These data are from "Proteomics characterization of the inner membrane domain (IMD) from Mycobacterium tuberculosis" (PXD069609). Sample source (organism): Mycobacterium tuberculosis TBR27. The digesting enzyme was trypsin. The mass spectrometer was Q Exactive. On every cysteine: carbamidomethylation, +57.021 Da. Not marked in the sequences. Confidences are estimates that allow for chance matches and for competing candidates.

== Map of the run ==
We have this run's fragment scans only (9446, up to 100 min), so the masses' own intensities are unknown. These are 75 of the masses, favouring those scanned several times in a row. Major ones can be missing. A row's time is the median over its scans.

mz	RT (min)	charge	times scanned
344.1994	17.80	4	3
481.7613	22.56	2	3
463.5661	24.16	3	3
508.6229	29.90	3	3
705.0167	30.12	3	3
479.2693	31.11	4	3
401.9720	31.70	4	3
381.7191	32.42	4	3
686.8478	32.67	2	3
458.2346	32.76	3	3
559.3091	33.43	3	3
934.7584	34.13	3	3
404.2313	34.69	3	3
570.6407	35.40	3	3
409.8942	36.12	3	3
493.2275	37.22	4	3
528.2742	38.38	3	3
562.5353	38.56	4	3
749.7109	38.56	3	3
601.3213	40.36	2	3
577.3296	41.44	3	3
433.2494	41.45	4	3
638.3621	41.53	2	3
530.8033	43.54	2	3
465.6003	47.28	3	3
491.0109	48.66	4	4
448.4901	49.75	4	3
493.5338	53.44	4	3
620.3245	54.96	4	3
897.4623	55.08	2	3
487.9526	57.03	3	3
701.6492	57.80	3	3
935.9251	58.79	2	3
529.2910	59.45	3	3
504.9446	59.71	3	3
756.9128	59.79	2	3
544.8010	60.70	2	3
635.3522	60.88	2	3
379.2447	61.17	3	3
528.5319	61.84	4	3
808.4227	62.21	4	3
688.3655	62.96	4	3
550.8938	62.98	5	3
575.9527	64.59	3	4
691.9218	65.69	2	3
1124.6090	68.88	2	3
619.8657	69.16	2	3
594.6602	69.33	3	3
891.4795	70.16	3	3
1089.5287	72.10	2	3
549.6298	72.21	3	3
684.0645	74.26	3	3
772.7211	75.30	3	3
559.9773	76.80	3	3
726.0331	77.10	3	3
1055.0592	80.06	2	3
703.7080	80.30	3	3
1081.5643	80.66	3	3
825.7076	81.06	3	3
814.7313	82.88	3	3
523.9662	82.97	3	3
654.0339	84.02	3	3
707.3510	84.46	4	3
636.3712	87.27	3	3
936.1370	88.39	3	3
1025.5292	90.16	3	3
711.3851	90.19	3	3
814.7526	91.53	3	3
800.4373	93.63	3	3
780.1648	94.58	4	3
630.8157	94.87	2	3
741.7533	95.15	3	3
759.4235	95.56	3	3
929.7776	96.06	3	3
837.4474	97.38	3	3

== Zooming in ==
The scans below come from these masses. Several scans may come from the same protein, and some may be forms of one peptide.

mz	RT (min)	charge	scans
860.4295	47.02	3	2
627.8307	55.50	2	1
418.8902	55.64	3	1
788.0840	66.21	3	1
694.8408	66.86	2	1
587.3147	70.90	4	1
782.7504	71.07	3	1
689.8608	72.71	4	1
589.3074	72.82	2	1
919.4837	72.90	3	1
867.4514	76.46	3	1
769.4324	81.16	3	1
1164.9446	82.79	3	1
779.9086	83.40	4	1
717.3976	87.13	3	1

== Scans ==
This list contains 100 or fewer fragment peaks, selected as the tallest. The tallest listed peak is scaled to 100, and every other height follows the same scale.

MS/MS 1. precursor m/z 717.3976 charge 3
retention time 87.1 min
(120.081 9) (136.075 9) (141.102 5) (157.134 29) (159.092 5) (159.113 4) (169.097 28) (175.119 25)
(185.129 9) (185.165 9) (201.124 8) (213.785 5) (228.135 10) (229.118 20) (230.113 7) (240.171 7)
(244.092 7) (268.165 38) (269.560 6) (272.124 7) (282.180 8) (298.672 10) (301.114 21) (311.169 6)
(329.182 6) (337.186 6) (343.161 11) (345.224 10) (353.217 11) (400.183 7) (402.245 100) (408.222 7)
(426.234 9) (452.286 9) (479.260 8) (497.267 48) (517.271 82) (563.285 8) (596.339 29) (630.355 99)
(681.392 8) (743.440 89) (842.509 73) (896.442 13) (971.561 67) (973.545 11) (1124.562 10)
Ranking: {"ALPAVSAAVGDQVEVLLDGGIR": "99%"}
Source protein: Pre-mycofactocin synthase (mftD, P9WND7)
Fragment annotation: y1 (175.119), y3 (345.224), y4 (402.245), y5 (517.271), y6 (630.355), y7 (743.440), y8 (842.509), b2 (185.129), b3 (282.180), b4 (353.217), b5 (452.286), b8 (681.392), a2 (157.134), int. PA-CO (141.102), int. PA (169.097), int. VE-CO (201.124), int. QV (228.135), int. VE (229.118), int. SAA (230.113), int. DQ (244.092), int. PAV (268.165), int. VGD (272.124), int. GDQ (301.114), int. AVSA (329.182), int. DQV (343.161), int. VGDQ (400.183), int. PAVSA (426.234), int. PAVSAA (497.267)

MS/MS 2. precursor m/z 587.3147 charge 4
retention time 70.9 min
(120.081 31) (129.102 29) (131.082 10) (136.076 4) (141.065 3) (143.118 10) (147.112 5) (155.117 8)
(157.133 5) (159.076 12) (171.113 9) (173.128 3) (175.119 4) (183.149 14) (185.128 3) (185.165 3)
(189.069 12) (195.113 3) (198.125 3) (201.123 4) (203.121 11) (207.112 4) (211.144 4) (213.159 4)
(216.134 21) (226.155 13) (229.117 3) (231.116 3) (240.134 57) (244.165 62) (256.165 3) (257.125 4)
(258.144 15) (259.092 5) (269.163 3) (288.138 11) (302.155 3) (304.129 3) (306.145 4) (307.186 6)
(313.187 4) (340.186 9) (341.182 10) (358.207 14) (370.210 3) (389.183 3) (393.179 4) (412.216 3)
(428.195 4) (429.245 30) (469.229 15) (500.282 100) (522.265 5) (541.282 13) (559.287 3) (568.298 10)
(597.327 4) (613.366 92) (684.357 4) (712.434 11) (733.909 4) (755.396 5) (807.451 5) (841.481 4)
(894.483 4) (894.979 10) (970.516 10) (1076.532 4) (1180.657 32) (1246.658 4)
Ranking: {"GTVMGLSSFASKPIEEVIAANPK": "99%"}
Source protein: Pre-mycofactocin synthase (mftD, P9WND7)
Fragment annotation: y1 (147.112), y2 (244.165), y3 (358.207), y4 (429.245), y5 (500.282), y6 (613.366), y6^2 (307.186), y7 (712.434), y8 (841.481), y9 (970.516), y11 (1180.657), y14^2 (733.909), y15^2 (807.451), y17^2 (894.483), b2 (159.076), b3 (258.144), b4 (389.183), b6 (559.287), y1-H2O (129.102), y2-H2O (226.155), y3-NH3 (341.182), y4-NH3 (412.216), b2-H2O (141.065), b3-H2O (240.134), b5-H2O (428.195), b6-H2O (541.282), a2 (131.082), int. GL-CO (143.118), int. IA-CO (157.133), int. GL (171.113), int. TV-CO (173.128), int. PI-CO (183.149), int. IA (185.128), int. VI-CO (185.165), int. MG (189.069), int. SK-H2O (198.125), int. TV (201.123), int. VM-CO (203.121), int. PI (211.144), int. VI (213.159), int. SK (216.134), int. EV (229.117), int. VM (231.116), int. IAA (256.165), int. AAN (257.125), int. EE (259.092), int. VMG (288.138), int. MGL (302.155), int. SFA (306.145), int. SKP (313.187), int. PIE (340.186), int. IAAN (370.210), int. SSFA (393.179), int. PIEE (469.229), int. PIEEV (568.298), F immonium (120.081)

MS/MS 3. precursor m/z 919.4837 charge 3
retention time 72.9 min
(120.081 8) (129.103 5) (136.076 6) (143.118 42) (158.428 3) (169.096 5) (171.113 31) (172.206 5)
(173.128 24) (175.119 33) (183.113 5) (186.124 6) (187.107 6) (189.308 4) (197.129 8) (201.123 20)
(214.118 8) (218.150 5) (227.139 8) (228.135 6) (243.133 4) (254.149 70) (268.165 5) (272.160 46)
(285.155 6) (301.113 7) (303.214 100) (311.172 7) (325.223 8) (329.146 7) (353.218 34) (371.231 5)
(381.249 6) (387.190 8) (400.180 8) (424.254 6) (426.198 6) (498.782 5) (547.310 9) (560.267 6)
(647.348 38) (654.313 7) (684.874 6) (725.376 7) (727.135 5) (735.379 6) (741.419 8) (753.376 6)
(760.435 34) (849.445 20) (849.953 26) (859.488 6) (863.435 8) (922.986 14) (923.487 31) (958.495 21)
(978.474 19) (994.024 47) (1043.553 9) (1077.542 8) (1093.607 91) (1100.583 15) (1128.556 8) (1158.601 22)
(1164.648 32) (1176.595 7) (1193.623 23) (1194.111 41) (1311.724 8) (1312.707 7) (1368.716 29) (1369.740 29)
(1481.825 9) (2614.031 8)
Ranking: {"GITVADNVAAFSELGFAPHVIGATDKR": "99%"}
Source protein: Pre-mycofactocin synthase (mftD, P9WND7)
Fragment annotation: y1 (175.119), y2 (303.214), y6 (647.348), y7 (760.435), y8 (859.488), y9^2 (498.782), y10 (1093.607), y10^2 (547.310), y11 (1164.648), y12 (1311.724), y13 (1368.716), y13^2 (684.874), y14 (1481.825), y14^2 (741.419), y16^2 (849.445), y17^2 (922.986), y18^2 (958.495), y19^2 (994.024), y20^2 (1043.553), y21^2 (1100.583), y23^2 (1193.623), b2 (171.113), b3 (272.160), b4 (371.231), b3-H2O (254.149), b4-H2O (353.218), b5-H2O (424.254), b7-NH3 (654.313), b8-NH3 (753.376), b12-H2O (1128.556), a2 (143.118), int. AP (169.096), int. TV-CO (173.128), int. TV-H2O (183.113), int. NV-CO (186.124), int. TV (201.123), int. NV (214.118), int. EL (243.133), int. NVA (285.155), int. ADN (301.113), int. DNV (329.146), int. TVAD (387.190), int. VADN (400.180), F immonium (120.081), y16^2 M+1 (849.953), y23^2 M+1 (1194.111), y12 M+1 (1312.707), y13 M+1 (1369.740)

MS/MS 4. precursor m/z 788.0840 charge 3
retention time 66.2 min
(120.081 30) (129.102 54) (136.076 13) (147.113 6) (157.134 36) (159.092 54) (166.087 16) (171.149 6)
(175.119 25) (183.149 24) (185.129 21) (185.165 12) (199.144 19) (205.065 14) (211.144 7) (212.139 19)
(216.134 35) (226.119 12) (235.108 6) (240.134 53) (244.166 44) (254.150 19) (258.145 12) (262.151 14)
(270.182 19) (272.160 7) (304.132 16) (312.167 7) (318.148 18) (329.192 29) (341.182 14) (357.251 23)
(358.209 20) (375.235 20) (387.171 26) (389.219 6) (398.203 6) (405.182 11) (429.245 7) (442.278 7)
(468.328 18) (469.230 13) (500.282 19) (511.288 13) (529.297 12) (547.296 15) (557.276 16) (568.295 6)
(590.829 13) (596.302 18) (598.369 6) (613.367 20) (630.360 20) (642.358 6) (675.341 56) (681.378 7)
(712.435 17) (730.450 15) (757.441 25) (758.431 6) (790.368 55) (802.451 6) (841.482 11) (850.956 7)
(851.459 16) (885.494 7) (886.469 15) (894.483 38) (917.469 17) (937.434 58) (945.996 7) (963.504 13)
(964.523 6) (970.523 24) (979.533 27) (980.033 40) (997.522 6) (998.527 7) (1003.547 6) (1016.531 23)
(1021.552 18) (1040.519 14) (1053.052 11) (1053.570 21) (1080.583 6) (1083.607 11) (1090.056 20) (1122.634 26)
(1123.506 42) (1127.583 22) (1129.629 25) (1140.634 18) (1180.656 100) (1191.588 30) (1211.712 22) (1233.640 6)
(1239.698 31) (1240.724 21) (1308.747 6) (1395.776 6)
Compared with scan 2, the neutral mass is about 16.00 Da heavier. Recurring here: scan 2's y4, y5, y6, y7, y8, y9, y11 and y17^2. Shifted by that mass: that scan's b4 to 405.182.
Ranking: {"GTVM(ox)GLSSFASKPIEEVIAANPK": "99%"}
Source protein: Pre-mycofactocin synthase (mftD, P9WND7)
Fragment annotation: y1 (147.113), y2 (244.166), y3 (358.209), y4 (429.245), y5 (500.282), y6 (613.367), y7 (712.435), y8 (841.482), y9 (970.523), y10 (1083.607), y11 (1180.656), y11^2 (590.829), y12 (1308.747), y13 (1395.776), y16^2 (850.956), y17^2 (894.483), y19^2 (979.533), y20^2 (1053.052), b3 (258.145), b4 (405.182), y1-H2O (129.102), y3-NH3 (341.182), b3-H2O (240.134), b4-H2O (387.171), b5-CH4SO (398.203), b6-CH4SO (511.288), b6-H2O (557.276), int. VM(ox)G (304.132), int. M(ox)GL (318.148), int. PIEE (469.230), int. PIEEV (568.295), int. PIEEVI (681.378), F immonium (120.081), y19^2 M+1 (980.033), y20^2 M+1 (1053.570)

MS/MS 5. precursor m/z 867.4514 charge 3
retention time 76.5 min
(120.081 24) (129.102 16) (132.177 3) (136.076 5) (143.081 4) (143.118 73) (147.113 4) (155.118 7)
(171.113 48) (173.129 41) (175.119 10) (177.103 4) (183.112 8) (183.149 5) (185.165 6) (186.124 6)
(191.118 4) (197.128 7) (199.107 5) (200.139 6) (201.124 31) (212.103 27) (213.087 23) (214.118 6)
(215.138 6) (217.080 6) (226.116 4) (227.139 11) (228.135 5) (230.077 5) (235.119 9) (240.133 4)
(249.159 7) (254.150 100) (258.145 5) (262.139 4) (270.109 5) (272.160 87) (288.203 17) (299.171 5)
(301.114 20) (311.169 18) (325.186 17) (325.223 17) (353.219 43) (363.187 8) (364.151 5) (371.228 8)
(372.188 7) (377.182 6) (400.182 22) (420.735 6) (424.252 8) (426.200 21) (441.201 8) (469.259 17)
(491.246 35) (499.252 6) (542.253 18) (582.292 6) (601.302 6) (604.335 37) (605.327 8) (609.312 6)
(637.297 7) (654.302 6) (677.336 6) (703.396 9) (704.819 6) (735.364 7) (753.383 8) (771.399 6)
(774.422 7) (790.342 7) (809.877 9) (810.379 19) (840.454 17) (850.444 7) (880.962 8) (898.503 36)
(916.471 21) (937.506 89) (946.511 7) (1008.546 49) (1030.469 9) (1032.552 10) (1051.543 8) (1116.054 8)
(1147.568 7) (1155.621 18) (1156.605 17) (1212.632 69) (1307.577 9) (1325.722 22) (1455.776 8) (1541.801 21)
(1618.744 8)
Against scan 3, this peptide measures about 156.10 Da lighter. The peaks in common include that scan's b2, b3 and b4. Shifted by that mass, divided by the ion's charge: scan 3's y2 to 147.113 (y1 here), y6 to 491.246 (y5 here), y7 to 604.335 (y6 here), y8 to 703.396 (y7 here), y9^2 to 420.735 (y8^2 here).
Ranking: {"GITVADNVAAFSELGFAPHVIGATDK": "99%"}
Source protein: Pre-mycofactocin synthase (mftD, P9WND7)
Fragment annotation: y1 (147.113), y2 (262.139), y3 (363.187), y5 (491.246), y6 (604.335), y7 (703.396), y8 (840.454), y8^2 (420.735), y9 (937.506), y9^2 (469.259), y10 (1008.546), y11 (1155.621), y12 (1212.632), y13 (1325.722), y15 (1541.801), y15^2 (771.399), b2 (171.113), b3 (272.160), b4 (371.228), y1-H2O (129.102), b3-H2O (254.150), b4-H2O (353.219), b5-H2O (424.252), b7-NH3 (654.302), b8-NH3 (753.383), a2 (143.118), int. AA (143.081), int. TV-CO (173.129), int. TV-H2O (183.112), int. NV-CO (186.124), int. IT-H2O (197.128), int. TV (201.124), int. NV (214.118), int. IT (215.138), int. SE (217.080), int. DN (230.077), int. PH (235.119), int. ADN (301.114), int. FSE (364.151), int. AAFS (377.182), int. VADN (400.182), F immonium (120.081), y11 M+1 (1156.605)

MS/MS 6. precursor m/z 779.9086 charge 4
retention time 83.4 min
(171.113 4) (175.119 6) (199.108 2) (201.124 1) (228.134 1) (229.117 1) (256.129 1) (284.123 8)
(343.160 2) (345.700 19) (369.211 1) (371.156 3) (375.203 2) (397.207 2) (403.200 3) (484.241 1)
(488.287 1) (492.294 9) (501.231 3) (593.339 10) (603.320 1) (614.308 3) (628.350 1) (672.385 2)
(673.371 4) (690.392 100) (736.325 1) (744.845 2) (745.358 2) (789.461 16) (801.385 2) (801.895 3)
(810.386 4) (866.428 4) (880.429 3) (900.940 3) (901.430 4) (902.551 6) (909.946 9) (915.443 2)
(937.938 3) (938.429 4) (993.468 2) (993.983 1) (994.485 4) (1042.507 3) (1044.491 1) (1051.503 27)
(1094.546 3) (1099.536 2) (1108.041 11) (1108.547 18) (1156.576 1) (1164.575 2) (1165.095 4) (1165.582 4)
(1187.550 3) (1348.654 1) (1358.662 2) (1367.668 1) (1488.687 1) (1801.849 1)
Ranking: {"GGIDSALMGLGHASVHDLSPADILVPTGFIR": "99%"}
Source protein: Pre-mycofactocin synthase (mftD, P9WND7)
Fragment annotation: y1 (175.119), y4 (492.294), y5 (593.339), y6 (690.392), y6^2 (345.700), y7 (789.461), y8 (902.551), b3 (228.134), b4 (343.160), b6 (501.231), b7 (614.308), b8 (745.358), b18^2 (866.428), b19^2 (909.946), b21^2 (993.983), b22^2 (1051.503), b23^2 (1108.041), b24^2 (1164.575), y6-H2O (672.385), y6-NH3 (673.371), b15-H2O (1348.654), b19-H2O^2 (900.940), b22-H2O^2 (1042.507), int. GI (171.113), int. PT (199.108), int. LS (201.124), int. ID (229.117), int. SPA (256.129), int. PAD (284.123), int. LSPA (369.211), int. SPAD (371.156), int. PADI (397.207), int. SALM (403.200), b19-H2O^2 M+1 (901.430), b23^2 M+1 (1108.547), b24^2 M+1 (1165.095), b24^2 M+2 (1165.582)

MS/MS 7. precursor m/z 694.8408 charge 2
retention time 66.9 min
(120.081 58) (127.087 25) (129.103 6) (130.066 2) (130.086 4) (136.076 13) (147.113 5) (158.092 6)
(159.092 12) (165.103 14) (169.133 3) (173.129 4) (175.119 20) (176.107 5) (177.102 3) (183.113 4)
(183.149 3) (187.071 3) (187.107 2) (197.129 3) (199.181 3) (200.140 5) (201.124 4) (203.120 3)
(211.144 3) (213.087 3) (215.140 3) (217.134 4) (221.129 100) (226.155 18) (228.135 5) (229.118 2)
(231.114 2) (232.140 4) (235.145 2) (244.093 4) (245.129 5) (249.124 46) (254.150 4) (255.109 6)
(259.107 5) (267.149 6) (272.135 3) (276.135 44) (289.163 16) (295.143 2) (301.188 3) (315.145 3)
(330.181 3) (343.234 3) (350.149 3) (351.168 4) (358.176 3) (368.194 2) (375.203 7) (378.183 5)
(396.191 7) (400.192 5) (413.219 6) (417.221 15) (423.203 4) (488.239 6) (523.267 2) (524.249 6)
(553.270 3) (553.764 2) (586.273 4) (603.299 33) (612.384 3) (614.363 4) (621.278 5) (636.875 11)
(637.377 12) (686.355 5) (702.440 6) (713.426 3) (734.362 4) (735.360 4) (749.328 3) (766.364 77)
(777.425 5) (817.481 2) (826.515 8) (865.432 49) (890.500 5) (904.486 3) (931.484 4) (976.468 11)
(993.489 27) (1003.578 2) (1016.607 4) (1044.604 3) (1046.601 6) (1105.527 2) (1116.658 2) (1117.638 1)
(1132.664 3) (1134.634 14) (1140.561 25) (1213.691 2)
Ranking: {"TFFQVYWQGGR": "99%"}
Source protein: Pre-mycofactocin synthase (mftD, P9WND7)
Fragment annotation: y1 (175.119), y2 (232.140), y3 (289.163), y4 (417.221), y5 (603.299), y6 (766.364), y7 (865.432), y8 (993.489), y9 (1140.561), b2 (249.124), b3 (396.191), b4 (524.249), y1-NH3 (158.092), y3-NH3 (272.135), y4-NH3 (400.192), y5-NH3 (586.273), y8-NH3 (976.468), b2-H2O (231.114), b3-H2O (378.183), a2 (221.129), a3 (368.194), int. QV-CO (200.140), int. QV (228.135), int. FF-CO (267.149), int. FQ (276.135), int. FF (295.143), int. WQ (315.145), int. YW (350.149), int. FQV (375.203), int. FFQ (423.203), F immonium (120.081), Y immonium (136.076), W immonium (159.092)

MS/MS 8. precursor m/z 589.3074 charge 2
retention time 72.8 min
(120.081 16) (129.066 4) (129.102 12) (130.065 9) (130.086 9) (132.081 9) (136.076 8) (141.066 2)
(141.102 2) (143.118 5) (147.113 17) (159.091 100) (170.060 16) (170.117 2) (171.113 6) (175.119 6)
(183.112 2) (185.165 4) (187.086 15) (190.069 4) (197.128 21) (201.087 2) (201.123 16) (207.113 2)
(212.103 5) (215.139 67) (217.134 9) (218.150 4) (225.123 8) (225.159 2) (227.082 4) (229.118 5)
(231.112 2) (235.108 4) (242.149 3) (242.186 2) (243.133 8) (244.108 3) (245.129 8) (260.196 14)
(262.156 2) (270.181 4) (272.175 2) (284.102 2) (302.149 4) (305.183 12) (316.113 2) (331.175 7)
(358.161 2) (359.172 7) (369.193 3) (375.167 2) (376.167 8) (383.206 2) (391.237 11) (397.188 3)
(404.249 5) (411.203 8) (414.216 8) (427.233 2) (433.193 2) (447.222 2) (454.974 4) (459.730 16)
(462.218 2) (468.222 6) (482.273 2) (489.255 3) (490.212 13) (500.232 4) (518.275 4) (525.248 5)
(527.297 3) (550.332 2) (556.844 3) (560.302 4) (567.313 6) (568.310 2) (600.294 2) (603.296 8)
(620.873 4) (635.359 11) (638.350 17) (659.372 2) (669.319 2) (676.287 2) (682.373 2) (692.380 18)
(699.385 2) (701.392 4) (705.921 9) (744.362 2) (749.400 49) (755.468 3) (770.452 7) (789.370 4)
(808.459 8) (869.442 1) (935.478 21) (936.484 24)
Ranking: {"ELWGGPFMLK": "99%"}
Source protein: Pre-mycofactocin synthase (mftD, P9WND7)
Fragment annotation: y1 (147.113), y2 (260.196), y3 (391.237), y5 (635.359), y6 (692.380), y7 (749.400), y8 (935.478), b2 (243.133), y1-H2O (129.102), y1-NH3 (130.086), y2-H2O (242.186), y8-NH3^2 (459.730), b2-H2O (225.123), b3-H2O (411.203), b4-H2O (468.222), b5-H2O (525.248), a2 (215.139), int. GGP (212.103), int. PF-CO (217.134), int. WG (244.108), int. PF (245.129), int. GPF (302.149), int. GGPF (359.172), int. PFM (376.167), int. LWGG (414.216), int. GPFM (433.193), int. PFML (489.255), F immonium (120.081), W immonium (159.091), y8 M+1 (936.484)

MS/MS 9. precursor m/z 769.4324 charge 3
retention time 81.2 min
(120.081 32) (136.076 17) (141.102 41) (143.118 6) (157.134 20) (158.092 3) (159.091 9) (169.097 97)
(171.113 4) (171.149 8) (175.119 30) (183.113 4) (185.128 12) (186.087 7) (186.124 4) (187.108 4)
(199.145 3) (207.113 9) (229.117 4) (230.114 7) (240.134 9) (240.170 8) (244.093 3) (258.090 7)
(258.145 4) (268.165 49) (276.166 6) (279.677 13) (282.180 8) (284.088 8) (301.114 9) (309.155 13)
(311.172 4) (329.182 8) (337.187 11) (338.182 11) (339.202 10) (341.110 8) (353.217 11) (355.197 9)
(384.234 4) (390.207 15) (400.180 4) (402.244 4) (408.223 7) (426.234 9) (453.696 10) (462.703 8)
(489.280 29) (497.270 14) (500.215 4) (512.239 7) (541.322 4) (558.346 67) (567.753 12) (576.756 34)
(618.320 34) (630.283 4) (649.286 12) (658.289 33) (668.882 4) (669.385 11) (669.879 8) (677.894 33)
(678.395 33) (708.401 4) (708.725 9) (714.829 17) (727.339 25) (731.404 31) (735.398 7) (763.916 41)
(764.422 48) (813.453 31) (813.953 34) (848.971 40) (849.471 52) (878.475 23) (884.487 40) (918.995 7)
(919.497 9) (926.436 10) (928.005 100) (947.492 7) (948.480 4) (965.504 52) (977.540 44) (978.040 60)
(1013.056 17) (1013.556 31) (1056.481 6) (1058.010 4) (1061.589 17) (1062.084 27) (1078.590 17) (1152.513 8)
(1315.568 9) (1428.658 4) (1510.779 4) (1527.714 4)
Relative to scan 1, the neutral mass is about 156.10 Da heavier. Recurring here: that scan's b2, b3, b4 and y1. Shifted by that mass: scan 1's y4 to 558.346 (y5 here).
Ranking: {"ALPAVSAAVGDQVEVLLDGGIRR": "99%"}
Source protein: Pre-mycofactocin synthase (mftD, P9WND7)
Fragment annotation: y1 (175.119), y5 (558.346), y5^2 (279.677), y6^2 (337.187), y12^2 (677.894), y14^2 (763.916), y15^2 (813.453), y16^2 (848.971), y17^2 (884.487), y18^2 (928.005), y19^2 (977.540), y20^2 (1013.056), y21^2 (1061.589), b2 (185.128), b3 (282.180), b4 (353.217), y1-NH3 (158.092), y5-NH3 (541.322), y12-H2O^2 (668.882), y12-NH3^2 (669.385), y18-H2O^2 (918.995), y18-NH3^2 (919.497), a2 (157.134), int. SAA (230.114), int. AVS-H2O (240.134), int. AVS (258.145), int. PAV (268.165), int. GDQ (301.114), int. AVSA (329.182), int. PAVS (355.197), int. GGIR (384.234), int. VGDQ (400.180), int. PAVSA (426.234), int. PAVSAA (497.270), y12-NH3^2 M+1 (669.879), y12^2 M+1 (678.395), y14^2 M+1 (764.422), y15^2 M+1 (813.953), y16^2 M+1 (849.471), y19^2 M+1 (978.040), y20^2 M+1 (1013.556), y21^2 M+1 (1062.084)
Further peaks fit a co-eluting peptide: EAHYHGAGTVEYLVGQDGLISFLEVNTR (4+), giving y2 (276.166), y3 (390.207), y4 (489.280), y5 (618.320), y6 (731.404), y7 (878.475), y8 (965.504), y9 (1078.590), b11 (1152.513), b12 (1315.568), b13 (1428.658), b14 (1527.714)

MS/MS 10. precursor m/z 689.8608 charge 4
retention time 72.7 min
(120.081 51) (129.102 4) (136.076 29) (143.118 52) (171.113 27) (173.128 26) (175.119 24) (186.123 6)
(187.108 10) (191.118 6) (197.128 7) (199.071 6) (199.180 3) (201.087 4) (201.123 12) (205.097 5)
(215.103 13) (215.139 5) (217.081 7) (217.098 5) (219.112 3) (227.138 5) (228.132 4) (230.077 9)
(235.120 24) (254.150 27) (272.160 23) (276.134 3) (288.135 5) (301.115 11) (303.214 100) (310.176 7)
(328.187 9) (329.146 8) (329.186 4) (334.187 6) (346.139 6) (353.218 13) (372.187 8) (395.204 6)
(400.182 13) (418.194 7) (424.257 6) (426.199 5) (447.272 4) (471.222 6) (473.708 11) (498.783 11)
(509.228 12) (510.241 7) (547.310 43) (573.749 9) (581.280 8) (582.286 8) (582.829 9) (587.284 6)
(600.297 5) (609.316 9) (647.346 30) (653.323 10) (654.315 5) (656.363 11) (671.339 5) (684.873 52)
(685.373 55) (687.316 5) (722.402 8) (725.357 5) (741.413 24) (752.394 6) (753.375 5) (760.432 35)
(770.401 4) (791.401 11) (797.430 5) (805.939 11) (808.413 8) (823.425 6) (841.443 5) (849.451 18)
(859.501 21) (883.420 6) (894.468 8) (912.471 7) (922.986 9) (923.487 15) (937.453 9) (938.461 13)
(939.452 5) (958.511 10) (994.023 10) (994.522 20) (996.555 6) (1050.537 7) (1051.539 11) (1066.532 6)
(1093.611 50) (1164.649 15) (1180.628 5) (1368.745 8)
Same neutral mass as scan 3, at another charge and at about the same time. Recurring here: that scan's y11, y13, y13^2, y14^2, y16^2, y17^2, y18^2 and y19^2.
Ranking: {"GITVADNVAAFSELGFAPHVIGATDKR": "90%"}
Source protein: Pre-mycofactocin synthase (mftD, P9WND7)
Fragment annotation: y1 (175.119), y2 (303.214), y6 (647.346), y7 (760.432), y7^3 (254.150), y8 (859.501), y9 (996.555), y9^2 (498.783), y10 (1093.611), y10^2 (547.310), y11 (1164.649), y11^2 (582.829), y12^2 (656.363), y13 (1368.745), y13^2 (684.873), y14^2 (741.413), y15^2 (805.939), y16^2 (849.451), y17^2 (922.986), y18^2 (958.511), y19^2 (994.023), b2 (171.113), b3 (272.160), b7 (671.339), b8 (770.401), b9 (841.443), b10 (912.471), y15-NH3^2 (797.430), b4-H2O (353.218), b5-H2O (424.257), b7-H2O (653.323), b7-NH3 (654.315), b8-H2O (752.394), b8-NH3 (753.375), b9-H2O (823.425), b10-H2O (894.468), a2 (143.118), int. TV-CO (173.128), int. AF-CO (191.118), int. IT-H2O (197.128), int. SE-H2O (199.071), int. TV (201.123), int. GF (205.097), int. IT (215.139), int. SE (217.081), int. AF (219.112), int. DN (230.077), int. PH (235.120), int. GFA (276.134), int. ADN (301.115), int. DNV (329.146), int. PHV (334.187), int. VADN (400.182), int. PHVI (447.272), F immonium (120.081), y13^2 M+1 (685.373), y17^2 M+1 (923.487), y19^2 M+1 (994.522)

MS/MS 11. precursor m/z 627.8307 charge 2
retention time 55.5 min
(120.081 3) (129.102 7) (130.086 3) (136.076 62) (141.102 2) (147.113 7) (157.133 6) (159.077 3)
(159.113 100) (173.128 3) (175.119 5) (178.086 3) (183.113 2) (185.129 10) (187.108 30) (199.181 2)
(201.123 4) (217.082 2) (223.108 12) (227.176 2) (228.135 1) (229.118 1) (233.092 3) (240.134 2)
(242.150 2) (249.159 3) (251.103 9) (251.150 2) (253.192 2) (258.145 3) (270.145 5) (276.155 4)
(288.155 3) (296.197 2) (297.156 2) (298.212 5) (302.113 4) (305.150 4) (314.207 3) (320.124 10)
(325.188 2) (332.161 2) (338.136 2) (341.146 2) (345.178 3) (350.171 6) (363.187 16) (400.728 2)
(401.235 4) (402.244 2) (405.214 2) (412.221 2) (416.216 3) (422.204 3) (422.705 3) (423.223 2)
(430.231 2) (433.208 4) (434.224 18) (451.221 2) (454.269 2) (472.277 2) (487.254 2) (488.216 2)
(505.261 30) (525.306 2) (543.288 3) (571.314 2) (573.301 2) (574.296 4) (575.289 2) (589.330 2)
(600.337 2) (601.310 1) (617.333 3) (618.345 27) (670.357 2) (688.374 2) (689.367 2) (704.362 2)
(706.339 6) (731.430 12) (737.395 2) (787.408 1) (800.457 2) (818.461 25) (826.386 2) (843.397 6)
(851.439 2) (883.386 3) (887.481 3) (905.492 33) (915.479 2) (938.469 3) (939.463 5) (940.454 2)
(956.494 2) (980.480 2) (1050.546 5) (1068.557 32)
Ranking: {"SVYSSLIAASEK": "99%"}
Source protein: Pre-mycofactocin synthase (mftD, P9WND7)
Fragment annotation: y1 (147.113), y2 (276.155), y3 (363.187), y4 (434.224), y5 (505.261), y6 (618.345), y7 (731.430), y8 (818.461), y9 (905.492), y10 (1068.557), b2 (187.108), b3 (350.171), y1-H2O (129.102), y1-NH3 (130.086), y2-H2O (258.145), y3-H2O (345.178), y4-H2O (416.216), y5-H2O (487.254), y6-H2O (600.337), y8-H2O (800.457), y8-H2O^2 (400.728), y9-H2O (887.481), y10-H2O (1050.546), b3-H2O (332.161), a2 (159.113), int. IA-CO (157.133), int. AS (159.077), int. SL-CO (173.128), int. SL-H2O (183.113), int. IA (185.129), int. LI-CO (199.181), int. SL (201.123), int. SE (217.082), int. YS-CO (223.108), int. LI (227.176), int. YS-H2O (233.092), int. YS (251.103), int. SSL-H2O (270.145), int. SSL (288.155), int. SLI-H2O (296.197), int. LIA (298.212), int. SLI (314.207), int. YSS-H2O (320.124), int. YSS (338.136), int. SSLI (401.235), int. YSSL (451.221), Y immonium (136.076), int. SSLI M+1 (402.244)

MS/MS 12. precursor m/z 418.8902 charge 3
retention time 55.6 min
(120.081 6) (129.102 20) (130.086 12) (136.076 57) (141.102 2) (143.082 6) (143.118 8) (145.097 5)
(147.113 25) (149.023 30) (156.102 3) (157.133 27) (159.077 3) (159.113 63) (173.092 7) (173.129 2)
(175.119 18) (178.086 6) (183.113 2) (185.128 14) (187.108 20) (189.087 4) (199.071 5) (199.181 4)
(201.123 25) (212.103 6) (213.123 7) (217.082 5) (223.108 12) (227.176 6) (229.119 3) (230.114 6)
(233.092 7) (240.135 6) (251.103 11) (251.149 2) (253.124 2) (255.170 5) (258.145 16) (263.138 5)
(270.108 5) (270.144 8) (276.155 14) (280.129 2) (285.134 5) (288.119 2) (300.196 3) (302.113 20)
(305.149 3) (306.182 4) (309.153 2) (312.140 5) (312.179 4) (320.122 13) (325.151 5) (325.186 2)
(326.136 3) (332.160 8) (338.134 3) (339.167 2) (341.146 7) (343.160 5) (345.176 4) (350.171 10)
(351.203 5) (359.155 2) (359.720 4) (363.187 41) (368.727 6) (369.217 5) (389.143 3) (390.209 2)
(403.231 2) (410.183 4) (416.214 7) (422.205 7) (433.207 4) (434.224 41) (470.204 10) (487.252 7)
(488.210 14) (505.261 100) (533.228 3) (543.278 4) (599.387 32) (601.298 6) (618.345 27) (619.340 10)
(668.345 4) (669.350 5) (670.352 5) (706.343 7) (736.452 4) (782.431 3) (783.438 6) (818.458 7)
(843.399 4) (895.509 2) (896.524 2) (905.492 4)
Same neutral mass as scan 11, at another charge and at about the same time. The peaks in common include that scan's y1, y2, y3, y4, y5, y6, y8 and y9.
Ranking: {"SVYSSLIAASEK": "99%"}
Source protein: Pre-mycofactocin synthase (mftD, P9WND7)
Fragment annotation: y1 (147.113), y2 (276.155), y3 (363.187), y4 (434.224), y5 (505.261), y6 (618.345), y8 (818.458), y9 (905.492), b2 (187.108), b3 (350.171), y1-H2O (129.102), y1-NH3 (130.086), y2-H2O (258.145), y3-H2O (345.176), y3-H2O^2 (173.092), y4-H2O (416.214), y5-H2O (487.252), b3-H2O (332.160), a2 (159.113), int. AA (143.082), int. IA-CO (157.133), int. AS (159.077), int. SL-CO (173.129), int. SL-H2O (183.113), int. IA (185.128), int. SE-CO (189.087), int. SE-H2O (199.071), int. LI-CO (199.181), int. SL (201.123), int. AAS-H2O (212.103), int. SE (217.082), int. YS-CO (223.108), int. LI (227.176), int. AAS (230.114), int. YS-H2O (233.092), int. YS (251.103), int. VY (263.138), int. ASE-H2O (270.108), int. ASE (288.119), int. YSS-H2O (320.122), int. YSS (338.134), int. AASE (359.155), Y immonium (136.076), y6 M+1 (619.340)

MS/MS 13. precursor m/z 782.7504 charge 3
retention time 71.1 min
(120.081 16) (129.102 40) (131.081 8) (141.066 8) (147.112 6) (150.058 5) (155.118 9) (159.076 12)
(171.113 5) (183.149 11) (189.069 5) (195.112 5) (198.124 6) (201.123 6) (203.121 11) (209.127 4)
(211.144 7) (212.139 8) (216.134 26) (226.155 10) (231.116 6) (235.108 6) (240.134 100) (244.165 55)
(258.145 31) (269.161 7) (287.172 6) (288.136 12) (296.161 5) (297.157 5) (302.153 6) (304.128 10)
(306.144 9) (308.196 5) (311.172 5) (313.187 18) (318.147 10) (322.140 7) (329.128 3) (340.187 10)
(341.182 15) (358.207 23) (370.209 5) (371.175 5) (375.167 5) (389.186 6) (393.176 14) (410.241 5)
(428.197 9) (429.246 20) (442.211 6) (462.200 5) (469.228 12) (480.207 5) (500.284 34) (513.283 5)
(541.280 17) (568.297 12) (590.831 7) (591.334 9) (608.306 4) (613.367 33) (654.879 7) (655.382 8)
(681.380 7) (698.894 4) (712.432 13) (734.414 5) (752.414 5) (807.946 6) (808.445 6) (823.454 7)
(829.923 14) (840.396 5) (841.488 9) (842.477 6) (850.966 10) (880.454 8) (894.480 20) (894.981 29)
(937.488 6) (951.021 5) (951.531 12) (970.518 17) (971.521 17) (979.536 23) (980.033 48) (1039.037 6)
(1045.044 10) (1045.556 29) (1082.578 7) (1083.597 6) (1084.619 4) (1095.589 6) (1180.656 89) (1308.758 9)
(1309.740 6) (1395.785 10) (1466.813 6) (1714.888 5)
The same neutral mass as scan 2, at another charge and at about the same time. Recurring here: that scan's y3, y4, y5, y6, y7, y9, y11 and y17^2.
Ranking: {"GTVMGLSSFASKPIEEVIAANPK": "99%"}
Source protein: Pre-mycofactocin synthase (mftD, P9WND7)
Fragment annotation: y1 (147.112), y2 (244.165), y3 (358.207), y4 (429.246), y5 (500.284), y6 (613.367), y7 (712.432), y9 (970.518), y10 (1083.597), y11 (1180.656), y11^2 (590.831), y12 (1308.758), y12^2 (654.879), y13 (1395.785), y14 (1466.813), y16^2 (850.966), y17^2 (894.480), y18^2 (951.021), y19^2 (979.536), y20^2 (1045.044), b2 (159.076), b3 (258.145), b4 (389.186), y1-H2O (129.102), y2-H2O (226.155), y3-NH3 (341.182), b2-H2O (141.066), b3-H2O (240.134), b4-H2O (371.175), b5-H2O (428.197), b6-H2O (541.280), a2 (131.081), int. GL (171.113), int. PI-CO (183.149), int. MG (189.069), int. SK-H2O (198.124), int. TV (201.123), int. VM-CO (203.121), int. PI (211.144), int. SK (216.134), int. VM (231.116), int. SF (235.108), int. ASK-H2O (269.161), int. ASK (287.172), int. VMG (288.136), int. MGL (302.153), int. SSF-H2O (304.128), int. SFA (306.144), int. SKP (313.187), int. SSF (322.140), int. PIE (340.187), int. IAAN (370.209), int. SSFA (393.176), int. PIEE (469.228), int. PIEEV (568.297), int. PIEEVI (681.380), F immonium (120.081), y11^2 M+1 (591.334), y12^2 M+1 (655.382), y17^2 M+1 (894.981), y9 M+1 (971.521), y19^2 M+1 (980.033), y12 M+1 (1309.740)

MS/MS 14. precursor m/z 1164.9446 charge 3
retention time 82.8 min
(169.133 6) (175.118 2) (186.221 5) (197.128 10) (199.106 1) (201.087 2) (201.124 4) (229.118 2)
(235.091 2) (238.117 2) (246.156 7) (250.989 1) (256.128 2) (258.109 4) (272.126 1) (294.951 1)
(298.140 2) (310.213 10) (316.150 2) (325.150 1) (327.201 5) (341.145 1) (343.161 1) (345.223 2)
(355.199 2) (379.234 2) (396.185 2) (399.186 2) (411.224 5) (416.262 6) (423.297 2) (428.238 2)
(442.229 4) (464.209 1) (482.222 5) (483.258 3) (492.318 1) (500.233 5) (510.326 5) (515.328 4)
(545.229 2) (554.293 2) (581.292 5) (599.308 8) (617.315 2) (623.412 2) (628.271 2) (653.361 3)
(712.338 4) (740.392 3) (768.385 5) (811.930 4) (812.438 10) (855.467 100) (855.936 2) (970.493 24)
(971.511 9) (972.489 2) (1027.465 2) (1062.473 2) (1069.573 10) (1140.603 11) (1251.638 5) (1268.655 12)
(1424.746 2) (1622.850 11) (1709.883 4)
Ranking: {"DLSTTVMGQEVSLPVIISPTGVQAVDPGGEVAVAR": "99%"}
Source protein: Pre-mycofactocin synthase (mftD, P9WND7)
Fragment annotation: y1 (175.118), y2 (246.156), y3 (345.223), y4 (416.262), y5 (515.328), y9 (855.467), y9^2 (428.238), y10 (970.493), y11 (1069.573), y12 (1140.603), y13 (1268.655), y15 (1424.746), y17 (1622.850), y17^2 (811.930), y18 (1709.883), b2 (229.118), b3 (316.150), b6 (617.315), b10 (1062.473), y13-NH3 (1251.638), b3-H2O (298.140), b4-H2O (399.186), b5-H2O (500.233), b6-H2O (599.308), a2 (201.124), int. PV-CO (169.133), int. PV (197.128), int. PT (199.106), int. PTG-H2O (238.117), int. PTG (256.128), int. QE (258.109), int. LPV (310.213), int. PGGE (341.145), int. SPTG (343.161), int. PTGV (355.199), int. LPVI (423.297), int. PTGVQ (483.258), int. PVIIS (510.326), int. PTGVQA (554.293), y10 M+1 (971.511)

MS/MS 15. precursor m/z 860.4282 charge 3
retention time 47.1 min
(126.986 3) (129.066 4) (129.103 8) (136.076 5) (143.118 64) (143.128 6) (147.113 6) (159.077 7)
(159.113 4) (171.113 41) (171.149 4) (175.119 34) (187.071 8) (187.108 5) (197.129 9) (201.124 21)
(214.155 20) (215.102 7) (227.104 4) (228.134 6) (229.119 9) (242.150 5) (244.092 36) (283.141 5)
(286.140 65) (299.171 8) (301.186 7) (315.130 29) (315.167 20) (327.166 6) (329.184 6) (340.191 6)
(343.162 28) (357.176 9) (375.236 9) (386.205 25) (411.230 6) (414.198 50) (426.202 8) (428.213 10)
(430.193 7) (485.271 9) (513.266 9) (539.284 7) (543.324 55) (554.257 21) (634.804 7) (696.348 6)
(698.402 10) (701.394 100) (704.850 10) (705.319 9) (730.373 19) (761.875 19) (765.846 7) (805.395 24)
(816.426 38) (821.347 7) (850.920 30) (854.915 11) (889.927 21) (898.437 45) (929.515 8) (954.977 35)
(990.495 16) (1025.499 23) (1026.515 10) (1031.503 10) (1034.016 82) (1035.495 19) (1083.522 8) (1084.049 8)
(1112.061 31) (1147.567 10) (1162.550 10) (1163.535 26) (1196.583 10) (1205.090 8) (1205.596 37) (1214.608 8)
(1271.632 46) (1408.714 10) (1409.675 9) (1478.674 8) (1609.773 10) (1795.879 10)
Ranking: {"AVDAGVSAISVSNHGGNNLDGTPASIR": "99%"}
Source protein: Pre-mycofactocin synthase (mftD, P9WND7)
Fragment annotation: y1 (175.119), y3 (375.236), y5 (543.324), y7 (701.394), y8 (816.426), y9 (929.515), y12 (1214.608), y13 (1271.632), y14^2 (704.850), y15^2 (761.875), y16 (1609.773), y16^2 (805.395), y17^2 (854.915), y18 (1795.879), y18^2 (898.437), y19^2 (954.977), y20^2 (990.495), y21^2 (1034.016), y23^2 (1112.061), y24^2 (1147.567), y25^2 (1205.090), b2 (171.113), b3 (286.140), b4 (357.176), b5 (414.198), b6 (513.266), y10-NH3 (1026.515), y14-NH3^2 (696.348), y18-NH3^2 (889.927), a2 (143.118), a4 (329.184), a5 (386.205), a6 (485.271), int. AG (129.066), int. SA (159.077), int. VS-CO (159.113), int. DA (187.071), int. VS (187.108), int. IS (201.124), int. VD (215.102), int. NL (228.134), int. LD (229.119), int. DAG (244.092), int. AGVS (315.167), int. GTPA (327.166), int. NLD (343.162)

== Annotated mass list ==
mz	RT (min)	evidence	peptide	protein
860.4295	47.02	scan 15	AVDAGVSAISVSNHGGNNLDGTPASIR	mftD
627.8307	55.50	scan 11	SVYSSLIAASEK	mftD
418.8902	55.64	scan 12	SVYSSLIAASEK	mftD
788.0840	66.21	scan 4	GTVM(ox)GLSSFASKPIEEVIAANPK	mftD
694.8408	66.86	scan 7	TFFQVYWQGGR	mftD
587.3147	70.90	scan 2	GTVMGLSSFASKPIEEVIAANPK	mftD
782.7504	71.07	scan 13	GTVMGLSSFASKPIEEVIAANPK	mftD
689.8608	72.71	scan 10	GITVADNVAAFSELGFAPHVIGATDKR	mftD
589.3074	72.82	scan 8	ELWGGPFMLK	mftD
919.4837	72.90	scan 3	GITVADNVAAFSELGFAPHVIGATDKR	mftD
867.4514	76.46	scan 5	GITVADNVAAFSELGFAPHVIGATDK	mftD
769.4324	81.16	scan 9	ALPAVSAAVGDQVEVLLDGGIRR	mftD
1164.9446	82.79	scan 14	DLSTTVMGQEVSLPVIISPTGVQAVDPGGEVAVAR	mftD
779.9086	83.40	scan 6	GGIDSALMGLGHASVHDLSPADILVPTGFIR	mftD
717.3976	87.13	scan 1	ALPAVSAAVGDQVEVLLDGGIR	mftD

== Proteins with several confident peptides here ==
- Scans 1, 2, 3, 4, 5, 6, 7, 8, 9, 10, 11, 12, 13, 14 and 15: 11 peptides of Pre-mycofactocin synthase (mftD, P9WND7). These scans cover residues 23-96, 102-135, 245-254, 265-314 and 356-386 of its 396 residues.